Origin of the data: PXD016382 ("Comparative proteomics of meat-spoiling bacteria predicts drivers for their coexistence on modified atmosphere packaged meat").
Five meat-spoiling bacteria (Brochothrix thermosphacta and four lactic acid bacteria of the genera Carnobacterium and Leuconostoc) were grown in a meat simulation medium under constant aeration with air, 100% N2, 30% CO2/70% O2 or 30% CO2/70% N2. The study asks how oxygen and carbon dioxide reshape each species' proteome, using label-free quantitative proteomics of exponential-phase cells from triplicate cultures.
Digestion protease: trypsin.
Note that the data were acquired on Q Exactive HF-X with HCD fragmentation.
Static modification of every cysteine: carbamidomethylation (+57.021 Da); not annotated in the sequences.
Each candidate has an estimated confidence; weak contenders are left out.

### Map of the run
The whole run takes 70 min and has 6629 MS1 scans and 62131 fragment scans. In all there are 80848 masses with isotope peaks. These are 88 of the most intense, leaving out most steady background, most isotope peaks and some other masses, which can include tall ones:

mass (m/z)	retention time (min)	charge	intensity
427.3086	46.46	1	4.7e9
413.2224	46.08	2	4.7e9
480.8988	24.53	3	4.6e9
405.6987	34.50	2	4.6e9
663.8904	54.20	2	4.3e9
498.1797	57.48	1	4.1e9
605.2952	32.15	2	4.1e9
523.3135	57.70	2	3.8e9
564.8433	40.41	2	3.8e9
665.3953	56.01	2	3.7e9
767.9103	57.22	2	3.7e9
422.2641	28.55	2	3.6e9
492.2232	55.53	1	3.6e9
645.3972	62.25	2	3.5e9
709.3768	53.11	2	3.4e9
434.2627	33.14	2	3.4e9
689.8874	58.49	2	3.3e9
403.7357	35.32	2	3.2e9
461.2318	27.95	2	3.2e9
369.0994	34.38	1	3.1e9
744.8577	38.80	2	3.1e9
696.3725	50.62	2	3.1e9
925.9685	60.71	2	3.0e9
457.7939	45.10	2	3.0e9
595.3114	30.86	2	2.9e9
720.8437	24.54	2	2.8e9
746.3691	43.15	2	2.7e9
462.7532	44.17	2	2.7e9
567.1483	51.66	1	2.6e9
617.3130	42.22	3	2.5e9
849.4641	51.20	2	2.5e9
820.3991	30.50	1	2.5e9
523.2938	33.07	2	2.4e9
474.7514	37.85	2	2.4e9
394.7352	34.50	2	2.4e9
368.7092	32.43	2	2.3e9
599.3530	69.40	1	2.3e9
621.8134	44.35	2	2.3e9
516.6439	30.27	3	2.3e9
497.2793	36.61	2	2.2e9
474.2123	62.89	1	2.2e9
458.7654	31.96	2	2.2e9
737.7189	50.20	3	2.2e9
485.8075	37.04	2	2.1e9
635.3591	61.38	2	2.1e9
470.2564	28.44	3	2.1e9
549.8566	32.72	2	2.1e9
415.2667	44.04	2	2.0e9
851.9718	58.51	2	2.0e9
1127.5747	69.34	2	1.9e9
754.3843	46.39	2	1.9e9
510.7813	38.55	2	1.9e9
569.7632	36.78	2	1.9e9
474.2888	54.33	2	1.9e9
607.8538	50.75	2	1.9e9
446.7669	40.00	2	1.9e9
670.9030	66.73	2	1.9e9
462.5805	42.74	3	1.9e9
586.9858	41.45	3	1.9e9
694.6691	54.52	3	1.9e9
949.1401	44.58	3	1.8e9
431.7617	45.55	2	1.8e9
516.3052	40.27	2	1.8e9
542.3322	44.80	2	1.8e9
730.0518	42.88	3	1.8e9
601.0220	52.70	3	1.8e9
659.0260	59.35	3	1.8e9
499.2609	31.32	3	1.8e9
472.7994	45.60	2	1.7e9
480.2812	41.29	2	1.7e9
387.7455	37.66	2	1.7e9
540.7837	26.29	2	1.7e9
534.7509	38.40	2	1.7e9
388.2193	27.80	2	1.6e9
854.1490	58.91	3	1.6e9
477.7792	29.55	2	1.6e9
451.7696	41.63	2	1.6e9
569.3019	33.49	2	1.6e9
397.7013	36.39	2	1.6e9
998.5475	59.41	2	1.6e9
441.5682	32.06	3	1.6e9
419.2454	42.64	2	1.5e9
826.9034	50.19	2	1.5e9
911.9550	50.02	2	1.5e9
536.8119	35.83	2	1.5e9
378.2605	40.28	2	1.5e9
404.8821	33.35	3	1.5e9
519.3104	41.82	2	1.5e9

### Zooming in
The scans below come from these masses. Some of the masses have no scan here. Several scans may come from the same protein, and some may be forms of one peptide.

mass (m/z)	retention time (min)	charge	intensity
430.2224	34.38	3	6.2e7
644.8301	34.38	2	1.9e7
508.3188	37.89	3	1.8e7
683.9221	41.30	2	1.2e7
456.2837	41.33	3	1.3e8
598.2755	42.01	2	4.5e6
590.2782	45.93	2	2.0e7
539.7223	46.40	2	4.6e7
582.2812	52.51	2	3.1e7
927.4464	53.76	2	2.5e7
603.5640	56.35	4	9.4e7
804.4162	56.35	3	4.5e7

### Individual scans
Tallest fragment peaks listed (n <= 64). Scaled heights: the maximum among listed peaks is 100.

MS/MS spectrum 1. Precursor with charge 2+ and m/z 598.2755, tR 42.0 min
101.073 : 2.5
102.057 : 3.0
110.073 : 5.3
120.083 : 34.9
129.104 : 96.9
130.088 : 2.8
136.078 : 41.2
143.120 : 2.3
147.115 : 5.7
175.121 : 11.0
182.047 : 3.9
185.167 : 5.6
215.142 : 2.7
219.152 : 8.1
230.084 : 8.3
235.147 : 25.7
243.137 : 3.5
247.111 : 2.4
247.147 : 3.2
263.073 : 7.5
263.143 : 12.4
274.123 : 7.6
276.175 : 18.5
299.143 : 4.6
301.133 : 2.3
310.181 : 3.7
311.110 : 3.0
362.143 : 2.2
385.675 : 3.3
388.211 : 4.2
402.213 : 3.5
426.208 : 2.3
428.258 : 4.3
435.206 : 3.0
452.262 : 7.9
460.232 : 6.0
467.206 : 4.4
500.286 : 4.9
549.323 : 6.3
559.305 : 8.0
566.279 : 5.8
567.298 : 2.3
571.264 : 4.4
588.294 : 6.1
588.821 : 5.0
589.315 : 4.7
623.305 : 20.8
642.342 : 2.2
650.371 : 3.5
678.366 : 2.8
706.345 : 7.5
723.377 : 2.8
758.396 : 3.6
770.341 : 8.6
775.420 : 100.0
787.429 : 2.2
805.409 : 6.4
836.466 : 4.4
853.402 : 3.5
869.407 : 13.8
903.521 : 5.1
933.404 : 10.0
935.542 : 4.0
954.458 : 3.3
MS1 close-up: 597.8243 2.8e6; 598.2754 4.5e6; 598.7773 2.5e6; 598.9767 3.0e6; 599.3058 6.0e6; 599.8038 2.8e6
Peak labels:
mz,ion
175.12,y_1
566.28,y_4
623.31,y_5
770.34,y_6
385.68,y_6++
933.40,y_7
467.21,y_7++
263.14,b_2
426.21,b_3
559.31,y_5-CH4SO
706.35,y_6-CH4SO
869.41,y_7-CH4SO
435.21,y_7-CH4SO++
235.15,a_2
120.08,immonium F
136.08,immonium Y
Best match: VYYM[+15.9949]GPM[+15.9949]FR, 99%
Probable co-eluting peptide: GSFKPEFLNR (2+, m/z 597.83): y_4 549.32, y_5 678.37, y_6 775.42, y_7 903.52

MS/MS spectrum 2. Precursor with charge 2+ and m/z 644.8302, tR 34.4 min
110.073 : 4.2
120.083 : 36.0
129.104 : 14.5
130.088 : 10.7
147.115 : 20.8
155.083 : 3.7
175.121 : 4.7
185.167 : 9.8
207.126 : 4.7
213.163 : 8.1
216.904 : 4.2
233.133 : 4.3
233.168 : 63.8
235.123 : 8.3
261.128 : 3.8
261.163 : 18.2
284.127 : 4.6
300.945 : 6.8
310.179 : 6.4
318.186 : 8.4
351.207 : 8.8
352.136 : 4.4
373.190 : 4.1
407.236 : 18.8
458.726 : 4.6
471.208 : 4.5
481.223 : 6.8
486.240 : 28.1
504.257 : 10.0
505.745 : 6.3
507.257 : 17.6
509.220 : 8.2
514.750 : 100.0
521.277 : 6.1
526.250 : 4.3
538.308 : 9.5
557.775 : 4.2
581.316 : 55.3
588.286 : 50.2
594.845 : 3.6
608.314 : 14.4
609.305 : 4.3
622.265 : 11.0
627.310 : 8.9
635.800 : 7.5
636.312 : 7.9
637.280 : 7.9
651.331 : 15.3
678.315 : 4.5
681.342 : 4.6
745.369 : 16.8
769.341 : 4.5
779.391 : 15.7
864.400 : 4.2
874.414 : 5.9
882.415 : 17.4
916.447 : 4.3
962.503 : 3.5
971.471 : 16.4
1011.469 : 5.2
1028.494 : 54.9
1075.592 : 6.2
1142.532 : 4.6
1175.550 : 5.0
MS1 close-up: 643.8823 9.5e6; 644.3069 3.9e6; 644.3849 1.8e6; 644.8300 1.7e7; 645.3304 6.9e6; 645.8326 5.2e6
Peak labels:
mz,ion
147.12,y_1
310.18,y_2
407.24,y_3
521.28,y_4
608.31,y_5
745.37,y_6
373.19,y_6++
874.41,y_7
971.47,y_8
486.24,y_8++
1028.49,y_9
514.75,y_9++
1175.55,y_10
588.29,y_10++
261.16,b_2
318.19,b_3
681.34,b_6
882.42,b_8
1142.53,b_10
129.10,y_1-H2O
130.09,y_1-NH3
504.26,y_4-NH3
1011.47,y_9-NH3
505.75,y_9-H2O++
864.40,b_8-H2O
233.17,a_2
636.31,precursor-NH3++
155.08,int. GP
233.13,int. PY-CO
261.13,int. PY
284.13,int. GPE
110.07,immonium H
120.08,immonium F
Best match: LFGPEHSNPYK, 99%

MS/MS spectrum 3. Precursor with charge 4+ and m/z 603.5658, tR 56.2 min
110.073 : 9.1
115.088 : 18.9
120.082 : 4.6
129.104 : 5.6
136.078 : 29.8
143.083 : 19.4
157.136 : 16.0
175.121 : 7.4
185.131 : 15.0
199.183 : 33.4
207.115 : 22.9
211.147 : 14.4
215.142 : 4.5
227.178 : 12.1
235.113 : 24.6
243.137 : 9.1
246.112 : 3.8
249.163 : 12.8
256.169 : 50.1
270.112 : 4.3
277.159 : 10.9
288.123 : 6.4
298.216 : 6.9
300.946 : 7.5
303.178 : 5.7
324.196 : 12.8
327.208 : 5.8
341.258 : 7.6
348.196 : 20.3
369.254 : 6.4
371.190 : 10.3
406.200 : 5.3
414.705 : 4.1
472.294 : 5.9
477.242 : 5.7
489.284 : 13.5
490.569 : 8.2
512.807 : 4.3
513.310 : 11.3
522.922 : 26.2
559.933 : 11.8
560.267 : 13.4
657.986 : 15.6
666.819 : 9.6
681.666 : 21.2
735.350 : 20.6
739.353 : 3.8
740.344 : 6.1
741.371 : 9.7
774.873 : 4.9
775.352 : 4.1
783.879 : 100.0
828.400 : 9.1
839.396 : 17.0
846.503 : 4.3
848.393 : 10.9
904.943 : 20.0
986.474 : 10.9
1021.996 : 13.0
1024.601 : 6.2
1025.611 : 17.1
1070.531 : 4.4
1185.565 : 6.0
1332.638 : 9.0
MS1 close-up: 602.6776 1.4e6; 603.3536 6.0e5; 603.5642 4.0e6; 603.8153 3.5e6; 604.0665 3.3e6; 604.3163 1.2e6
Peak labels:
mz,ion
175.12,y_1
489.28,y_4
741.37,y_6
371.19,y_6++
828.40,y_7
414.71,y_7++
1070.53,y_9
1185.57,y_10
1332.64,y_11
666.82,y_11++
735.35,y_12++
490.57,y_12+++
783.88,y_13++
522.92,y_13+++
848.39,y_14++
904.94,y_15++
986.47,y_16++
657.99,y_16+++
1022.00,y_17++
681.67,y_17+++
143.08,b_2
256.17,b_3
369.25,b_4
774.87,y_13-H2O++
839.40,y_14-H2O++
115.09,a_2
341.26,a_4
157.14,int. AL-CO
185.13,int. AL
199.18,int. LI-CO
207.12,int. AY-CO
215.14,int. LE-CO
227.18,int. LI
235.11,int. AY
243.14,int. LE
249.16,int. YL-CO
277.16,int. YL
298.22,int. ALI
348.20,int. IAY
406.20,int. YLE
477.24,int. AYLE
739.35,int. PHFDEL
110.07,immonium H
120.08,immonium F
136.08,immonium Y
Best match: AALIAYLEPHFDELSHDSQVR, 99%

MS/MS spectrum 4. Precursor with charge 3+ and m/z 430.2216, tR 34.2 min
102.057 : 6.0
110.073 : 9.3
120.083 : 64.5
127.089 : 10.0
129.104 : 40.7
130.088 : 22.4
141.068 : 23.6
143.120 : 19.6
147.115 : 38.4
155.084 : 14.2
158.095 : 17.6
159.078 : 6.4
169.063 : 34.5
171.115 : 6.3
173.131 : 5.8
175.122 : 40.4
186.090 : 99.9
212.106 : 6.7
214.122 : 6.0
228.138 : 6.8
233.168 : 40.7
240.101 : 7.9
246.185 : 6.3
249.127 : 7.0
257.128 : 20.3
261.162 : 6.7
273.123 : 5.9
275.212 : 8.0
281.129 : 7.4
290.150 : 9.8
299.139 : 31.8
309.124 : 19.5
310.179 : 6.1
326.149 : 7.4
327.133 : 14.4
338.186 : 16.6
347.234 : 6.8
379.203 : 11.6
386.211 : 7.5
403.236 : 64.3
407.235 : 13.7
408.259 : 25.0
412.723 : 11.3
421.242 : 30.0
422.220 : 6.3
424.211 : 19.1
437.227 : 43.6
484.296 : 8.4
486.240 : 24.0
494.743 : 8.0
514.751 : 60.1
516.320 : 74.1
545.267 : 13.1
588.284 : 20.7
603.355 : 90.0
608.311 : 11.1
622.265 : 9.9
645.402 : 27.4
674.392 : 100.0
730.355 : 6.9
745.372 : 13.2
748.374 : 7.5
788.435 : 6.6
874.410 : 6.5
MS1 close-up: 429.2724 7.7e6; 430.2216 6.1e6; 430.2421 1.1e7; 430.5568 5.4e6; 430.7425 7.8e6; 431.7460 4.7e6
Same neutral mass as scan 2, at another charge and at about the same time. The peaks in common include scan 2's y_2, y_3, y_5, y_6, y_7, y_8++, y_9++ and y_10++.
Peak labels:
mz,ion
147.12,y_1
310.18,y_2
407.24,y_3
608.31,y_5
745.37,y_6
874.41,y_7
486.24,y_8++
514.75,y_9++
588.28,y_10++
261.16,b_2
129.10,y_1-H2O
130.09,y_1-NH3
233.17,a_2
424.21,precursor-H2O+++
281.13,int. SNP-H2O
299.14,int. SNP
102.06,immonium E
110.07,immonium H
120.08,immonium F
Best match: LFGPEHSNPYK, 99%
Probable co-eluting peptide: ANASILDR (2+, m/z 430.24): y_1 175.12, b_2 186.09, b_3 257.13, y_2 290.15, y_3 403.24, y_4 516.32, y_5 603.36, y_6 674.39, y_7 788.44

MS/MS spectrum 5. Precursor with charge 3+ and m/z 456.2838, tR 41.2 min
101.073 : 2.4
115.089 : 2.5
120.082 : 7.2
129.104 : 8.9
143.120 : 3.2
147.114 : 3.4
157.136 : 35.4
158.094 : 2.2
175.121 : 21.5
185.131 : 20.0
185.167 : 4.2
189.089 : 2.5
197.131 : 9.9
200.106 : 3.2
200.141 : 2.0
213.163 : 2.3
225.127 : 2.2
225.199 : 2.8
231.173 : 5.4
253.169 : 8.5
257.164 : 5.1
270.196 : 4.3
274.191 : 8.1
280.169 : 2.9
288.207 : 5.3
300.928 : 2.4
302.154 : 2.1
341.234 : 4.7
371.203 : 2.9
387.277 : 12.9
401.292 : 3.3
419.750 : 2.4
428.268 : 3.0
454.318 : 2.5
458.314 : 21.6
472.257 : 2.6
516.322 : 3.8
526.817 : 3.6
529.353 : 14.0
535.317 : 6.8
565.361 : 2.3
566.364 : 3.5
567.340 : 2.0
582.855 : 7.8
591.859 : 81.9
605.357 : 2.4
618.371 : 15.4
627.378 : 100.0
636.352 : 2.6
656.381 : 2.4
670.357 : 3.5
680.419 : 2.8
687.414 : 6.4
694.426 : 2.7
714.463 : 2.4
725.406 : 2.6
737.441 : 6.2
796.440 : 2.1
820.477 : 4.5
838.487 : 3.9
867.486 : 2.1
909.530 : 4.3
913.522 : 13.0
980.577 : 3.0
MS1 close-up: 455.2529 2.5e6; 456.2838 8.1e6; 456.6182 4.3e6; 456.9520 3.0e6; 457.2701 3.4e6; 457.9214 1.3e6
Peak labels:
mz,ion
175.12,y_1
274.19,y_2
387.28,y_3
458.31,y_4
529.35,y_5
913.52,y_9
535.32,y_10++
591.86,y_11++
627.38,y_12++
185.13,b_2
454.32,b_4
680.42,b_6
737.44,b_7
838.49,b_8
419.75,b_8++
909.53,b_9
158.09,y_1-NH3
257.16,y_2-NH3
582.86,y_11-H2O++
618.37,y_12-H2O++
820.48,b_8-H2O
157.14,a_2
185.17,int. IV-CO
213.16,int. IV
270.20,int. LR
341.23,int. ALR
Best match: LALRPEGTAAIVR, 99%

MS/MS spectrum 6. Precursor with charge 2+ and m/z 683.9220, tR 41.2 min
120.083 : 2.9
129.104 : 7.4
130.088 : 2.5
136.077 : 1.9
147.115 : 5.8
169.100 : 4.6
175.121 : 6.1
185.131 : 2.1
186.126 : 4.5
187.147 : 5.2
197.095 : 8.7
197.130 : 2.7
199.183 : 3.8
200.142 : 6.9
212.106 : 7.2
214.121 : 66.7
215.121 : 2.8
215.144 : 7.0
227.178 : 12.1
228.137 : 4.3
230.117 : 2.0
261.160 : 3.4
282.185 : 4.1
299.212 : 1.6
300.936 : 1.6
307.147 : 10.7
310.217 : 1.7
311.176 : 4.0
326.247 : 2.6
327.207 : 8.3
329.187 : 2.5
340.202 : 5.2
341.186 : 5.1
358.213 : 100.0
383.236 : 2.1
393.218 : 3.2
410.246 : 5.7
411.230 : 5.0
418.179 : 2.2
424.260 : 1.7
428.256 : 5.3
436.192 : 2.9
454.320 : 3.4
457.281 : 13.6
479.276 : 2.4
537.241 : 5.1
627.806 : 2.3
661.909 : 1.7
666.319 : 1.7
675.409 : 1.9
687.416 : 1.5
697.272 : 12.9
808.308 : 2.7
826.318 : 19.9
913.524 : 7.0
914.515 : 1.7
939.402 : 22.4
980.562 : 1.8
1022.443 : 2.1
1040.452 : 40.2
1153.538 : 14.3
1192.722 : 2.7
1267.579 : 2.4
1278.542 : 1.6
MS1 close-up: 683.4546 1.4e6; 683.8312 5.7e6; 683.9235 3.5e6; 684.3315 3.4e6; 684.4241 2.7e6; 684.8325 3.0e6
Same neutral mass as scan 5, at another charge and at about the same time. The peaks in common include that scan's b_2, b_4, y_1 and y_9.
Peak labels:
mz,ion
175.12,y_1
913.52,y_9
185.13,b_2
454.32,b_4
980.56,b_10
1192.72,b_12
675.41,precursor-NH3++
Best match: LALRPEGTAAIVR, 90%
Probable co-eluting peptide: VNITLECTECK (2+, m/z 683.83): y_1 147.12, b_2 214.12, y_2 307.15, b_3 327.21, b_4 428.26, y_3 436.19, y_4 537.24, y_5 697.27, y_6 826.32, y_7 939.40, y_8 1040.45, y_9 1153.54, y_10 1267.58

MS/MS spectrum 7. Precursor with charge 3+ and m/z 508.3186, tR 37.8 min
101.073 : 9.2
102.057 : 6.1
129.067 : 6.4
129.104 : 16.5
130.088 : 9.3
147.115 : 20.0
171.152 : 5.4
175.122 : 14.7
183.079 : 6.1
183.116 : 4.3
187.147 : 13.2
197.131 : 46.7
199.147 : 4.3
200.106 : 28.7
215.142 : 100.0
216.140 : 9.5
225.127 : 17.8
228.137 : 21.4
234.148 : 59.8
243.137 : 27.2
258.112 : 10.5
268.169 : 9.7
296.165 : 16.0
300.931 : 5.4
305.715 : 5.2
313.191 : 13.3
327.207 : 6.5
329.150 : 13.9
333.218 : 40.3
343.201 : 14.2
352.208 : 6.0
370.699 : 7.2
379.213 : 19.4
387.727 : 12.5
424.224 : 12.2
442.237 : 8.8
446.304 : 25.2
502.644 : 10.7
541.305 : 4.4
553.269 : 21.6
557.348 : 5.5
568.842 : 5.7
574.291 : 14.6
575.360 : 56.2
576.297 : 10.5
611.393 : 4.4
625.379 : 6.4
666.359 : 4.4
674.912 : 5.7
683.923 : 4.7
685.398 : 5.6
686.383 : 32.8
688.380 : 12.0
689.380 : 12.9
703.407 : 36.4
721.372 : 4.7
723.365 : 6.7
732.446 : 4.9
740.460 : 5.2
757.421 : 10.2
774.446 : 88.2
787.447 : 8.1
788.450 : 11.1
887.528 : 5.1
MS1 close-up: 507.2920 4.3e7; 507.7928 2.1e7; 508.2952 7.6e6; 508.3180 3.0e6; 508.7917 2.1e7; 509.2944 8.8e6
Peak labels:
mz,ion
175.12,y_1
683.92,y_13++
305.72,b_5++
568.84,b_11++
625.38,b_12++
674.91,b_13++
502.64,precursor-NH3+++
102.06,immonium E
Best match: RLALRPEGTAAIVR, 50%
Probable co-eluting peptide: ELAQEIVSK (2+, m/z 508.79): y_1 147.12, y_2 234.15, b_2 243.14, y_3 333.22, b_4 442.24, y_4 446.30, y_6 703.41, y_7 774.45, y_8 887.53

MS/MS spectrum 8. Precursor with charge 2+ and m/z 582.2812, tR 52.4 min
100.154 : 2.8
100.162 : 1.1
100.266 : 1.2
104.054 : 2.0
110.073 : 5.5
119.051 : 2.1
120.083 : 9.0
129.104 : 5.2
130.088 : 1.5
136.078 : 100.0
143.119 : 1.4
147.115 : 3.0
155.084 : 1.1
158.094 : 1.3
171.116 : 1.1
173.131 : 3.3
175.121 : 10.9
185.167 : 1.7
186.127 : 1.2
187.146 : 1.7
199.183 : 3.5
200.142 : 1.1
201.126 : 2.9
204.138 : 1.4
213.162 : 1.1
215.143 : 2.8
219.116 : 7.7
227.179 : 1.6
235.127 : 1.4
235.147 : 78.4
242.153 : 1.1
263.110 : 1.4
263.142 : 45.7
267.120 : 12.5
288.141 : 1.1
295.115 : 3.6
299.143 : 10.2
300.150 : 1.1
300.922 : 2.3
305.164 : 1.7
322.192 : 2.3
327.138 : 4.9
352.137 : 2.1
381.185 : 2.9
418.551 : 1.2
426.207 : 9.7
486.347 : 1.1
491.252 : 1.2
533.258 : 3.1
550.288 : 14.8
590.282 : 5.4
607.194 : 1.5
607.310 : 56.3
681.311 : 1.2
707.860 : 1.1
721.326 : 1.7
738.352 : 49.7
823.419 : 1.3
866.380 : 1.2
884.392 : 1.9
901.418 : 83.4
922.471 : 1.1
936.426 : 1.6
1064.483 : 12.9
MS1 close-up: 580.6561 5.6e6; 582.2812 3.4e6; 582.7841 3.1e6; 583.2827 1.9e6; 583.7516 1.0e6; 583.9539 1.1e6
Relative to scan 1, this peptide measures about 31.99 Da lighter. The peaks in common include that scan's b_2, b_3 and y_1. Shifted by that mass: that scan's y_6 to 738.35, y_7 to 901.42.
Peak labels:
mz,ion
175.12,y_1
322.19,y_2
550.29,y_4
607.31,y_5
738.35,y_6
901.42,y_7
1064.48,y_8
263.14,b_2
426.21,b_3
158.09,y_1-NH3
305.16,y_2-NH3
533.26,y_4-NH3
590.28,y_5-NH3
721.33,y_6-NH3
884.39,y_7-NH3
235.15,a_2
155.08,int. GP
267.12,int. YM-CO
295.12,int. YM
299.14,int. YY-CO
327.14,int. YY
352.14,int. YMG
104.05,immonium M
120.08,immonium F
136.08,immonium Y
Best match: VYYMGPMFR, 99%

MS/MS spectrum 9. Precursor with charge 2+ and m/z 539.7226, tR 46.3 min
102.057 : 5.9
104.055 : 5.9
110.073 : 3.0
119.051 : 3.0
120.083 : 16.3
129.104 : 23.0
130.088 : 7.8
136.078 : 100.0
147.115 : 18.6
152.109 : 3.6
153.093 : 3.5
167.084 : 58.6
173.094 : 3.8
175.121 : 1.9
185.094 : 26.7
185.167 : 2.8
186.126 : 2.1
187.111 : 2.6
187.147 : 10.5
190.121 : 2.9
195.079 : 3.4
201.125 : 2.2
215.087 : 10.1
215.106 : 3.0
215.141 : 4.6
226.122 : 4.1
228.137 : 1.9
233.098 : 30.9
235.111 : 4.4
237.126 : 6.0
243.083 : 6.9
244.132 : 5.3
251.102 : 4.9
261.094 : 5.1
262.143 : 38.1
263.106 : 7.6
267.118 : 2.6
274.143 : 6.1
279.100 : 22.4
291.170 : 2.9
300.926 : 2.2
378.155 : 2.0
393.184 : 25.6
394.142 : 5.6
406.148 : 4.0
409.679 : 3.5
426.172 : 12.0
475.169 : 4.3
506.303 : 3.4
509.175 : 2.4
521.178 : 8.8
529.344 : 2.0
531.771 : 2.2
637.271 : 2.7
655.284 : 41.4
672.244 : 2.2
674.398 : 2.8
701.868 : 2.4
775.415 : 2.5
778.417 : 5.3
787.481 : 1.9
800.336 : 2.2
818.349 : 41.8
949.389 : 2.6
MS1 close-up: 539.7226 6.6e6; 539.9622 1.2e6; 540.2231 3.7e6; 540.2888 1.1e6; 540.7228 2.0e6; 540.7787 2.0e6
Peak labels:
mz,ion
147.12,y_1
262.14,y_2
393.18,y_3
655.28,y_5
818.35,y_6
409.68,y_6++
949.39,y_7
261.09,b_2
129.10,y_1-H2O
130.09,y_1-NH3
244.13,y_2-H2O
637.27,y_5-H2O
800.34,y_6-H2O
243.08,b_2-H2O
406.15,b_3-H2O
521.18,b_4-H2O
102.06,a_1
233.10,a_2
235.11,int. DF-CO
263.11,int. DF
279.10,int. YD
426.17,int. YDF
509.18,int. DFMD
104.06,immonium M
120.08,immonium F
136.08,immonium Y
Best match: EMYDFMDK, 99%

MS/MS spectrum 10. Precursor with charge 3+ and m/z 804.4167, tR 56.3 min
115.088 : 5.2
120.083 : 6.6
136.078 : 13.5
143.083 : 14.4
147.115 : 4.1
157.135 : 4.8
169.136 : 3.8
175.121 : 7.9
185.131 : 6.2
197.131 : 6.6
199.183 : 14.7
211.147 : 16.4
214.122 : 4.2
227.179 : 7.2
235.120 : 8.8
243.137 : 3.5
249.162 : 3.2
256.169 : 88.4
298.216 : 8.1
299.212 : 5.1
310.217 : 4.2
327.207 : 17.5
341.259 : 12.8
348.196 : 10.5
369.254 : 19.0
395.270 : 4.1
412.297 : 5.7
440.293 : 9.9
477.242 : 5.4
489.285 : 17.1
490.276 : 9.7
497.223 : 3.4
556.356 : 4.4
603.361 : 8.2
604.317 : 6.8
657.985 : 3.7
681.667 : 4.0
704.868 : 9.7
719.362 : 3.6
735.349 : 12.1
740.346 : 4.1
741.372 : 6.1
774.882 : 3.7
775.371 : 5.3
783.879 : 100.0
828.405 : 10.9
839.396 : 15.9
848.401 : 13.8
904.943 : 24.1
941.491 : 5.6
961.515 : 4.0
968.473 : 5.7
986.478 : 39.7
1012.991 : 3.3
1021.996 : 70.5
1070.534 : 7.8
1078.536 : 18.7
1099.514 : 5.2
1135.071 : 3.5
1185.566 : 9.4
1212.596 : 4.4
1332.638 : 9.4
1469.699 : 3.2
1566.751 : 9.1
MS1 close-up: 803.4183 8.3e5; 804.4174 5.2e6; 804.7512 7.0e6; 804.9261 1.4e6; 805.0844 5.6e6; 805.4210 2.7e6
Same neutral mass as scan 3, at another charge and at about the same time. Shared peaks include scan 3's y_10, y_11, y_12++, y_13++, y_14++, y_15++, y_16++ and y_17++.
Peak labels:
mz,ion
175.12,y_1
489.29,y_4
604.32,y_5
741.37,y_6
828.41,y_7
941.49,y_8
1070.53,y_9
1185.57,y_10
1332.64,y_11
1469.70,y_12
735.35,y_12++
1566.75,y_13
783.88,y_13++
848.40,y_14++
904.94,y_15++
986.48,y_16++
1022.00,y_17++
1078.54,y_18++
719.36,y_18+++
1135.07,y_19++
143.08,b_2
256.17,b_3
369.25,b_4
440.29,b_5
603.36,b_6
775.37,y_13-NH3++
839.40,y_14-H2O++
1012.99,y_17-H2O++
115.09,a_2
341.26,a_4
412.30,a_5
157.14,int. AL-CO
185.13,int. AL
199.18,int. LI-CO
227.18,int. LI
243.14,int. LE
298.22,int. ALI
348.20,int. IAY
477.24,int. AYLE
497.22,int. PHFD
120.08,immonium F
136.08,immonium Y
Best match: AALIAYLEPHFDELSHDSQVR, 99%

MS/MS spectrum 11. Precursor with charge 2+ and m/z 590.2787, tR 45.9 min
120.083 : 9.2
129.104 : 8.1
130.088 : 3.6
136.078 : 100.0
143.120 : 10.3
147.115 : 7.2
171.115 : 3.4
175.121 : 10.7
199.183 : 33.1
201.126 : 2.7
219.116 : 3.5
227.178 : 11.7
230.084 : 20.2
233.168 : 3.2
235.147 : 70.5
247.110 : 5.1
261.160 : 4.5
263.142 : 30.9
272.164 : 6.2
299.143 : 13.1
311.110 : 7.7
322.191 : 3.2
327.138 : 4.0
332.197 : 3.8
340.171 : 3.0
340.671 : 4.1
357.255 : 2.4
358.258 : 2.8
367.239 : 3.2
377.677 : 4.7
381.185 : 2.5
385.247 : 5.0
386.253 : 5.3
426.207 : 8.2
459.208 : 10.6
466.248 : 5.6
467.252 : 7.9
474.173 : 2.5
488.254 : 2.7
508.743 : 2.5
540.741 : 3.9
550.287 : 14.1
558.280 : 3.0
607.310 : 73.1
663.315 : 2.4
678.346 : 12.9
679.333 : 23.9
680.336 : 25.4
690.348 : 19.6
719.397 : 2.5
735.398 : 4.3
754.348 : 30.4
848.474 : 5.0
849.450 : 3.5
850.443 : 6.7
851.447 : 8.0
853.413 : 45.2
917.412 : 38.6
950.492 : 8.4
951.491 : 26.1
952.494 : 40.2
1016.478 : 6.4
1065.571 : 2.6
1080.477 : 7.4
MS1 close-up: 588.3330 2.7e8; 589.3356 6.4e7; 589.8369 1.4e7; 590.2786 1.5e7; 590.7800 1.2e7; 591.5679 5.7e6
Against scan 1, the neutral mass is about 15.99 Da lighter. The peaks in common include that scan's b_2, b_3 and y_1. Moved by the same mass, divided by the ion's charge: that scan's y_4 to 550.29, y_5 to 607.31, y_6 to 754.35, y_6++ to 377.68, y_7 to 917.41.
Peak labels:
mz,ion
175.12,y_1
322.19,y_2
550.29,y_4
607.31,y_5
754.35,y_6
377.68,y_6++
917.41,y_7
459.21,y_7++
1080.48,y_8
540.74,y_8++
263.14,b_2
426.21,b_3
690.35,y_6-CH4SO
853.41,y_7-CH4SO
1016.48,y_8-CH4SO
508.74,y_8-CH4SO++
235.15,a_2
558.28,precursor-CH4SO++
299.14,int. YY-CO
311.11,int. YM[+15.9949]
327.14,int. YY
474.17,int. YYM[+15.9949]
120.08,immonium F
136.08,immonium Y
Best match: VYYM[+15.9949]GPMFR, 99%

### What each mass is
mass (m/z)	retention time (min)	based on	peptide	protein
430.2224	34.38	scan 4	LFGPEHSNPYK	hisS
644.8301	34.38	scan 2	LFGPEHSNPYK	hisS
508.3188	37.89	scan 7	RLALRPEGTAAIVR (only a guess)	hisS, if the peptide is right
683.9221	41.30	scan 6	LALRPEGTAAIVR	hisS
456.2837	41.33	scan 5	LALRPEGTAAIVR	hisS
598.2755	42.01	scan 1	VYYM[+15.9949]GPM[+15.9949]FR	hisS
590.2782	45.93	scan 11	VYYM[+15.9949]GPMFR	hisS
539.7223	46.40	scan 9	EMYDFMDK	hisS
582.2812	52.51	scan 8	VYYMGPMFR	hisS
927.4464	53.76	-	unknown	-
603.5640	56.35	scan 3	AALIAYLEPHFDELSHDSQVR	hisS
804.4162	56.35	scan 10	AALIAYLEPHFDELSHDSQVR	hisS

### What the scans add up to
- Scans 1, 2, 3, 4, 5, 6, 8, 9, 10 and 11: 5 peptides of Histidine--tRNA ligase (hisS, A0AAW9JWI3). These scans cover residues 64-71, 76-88, 95-114 and 179-199 of its 441 residues. Scan 7 may belong here too.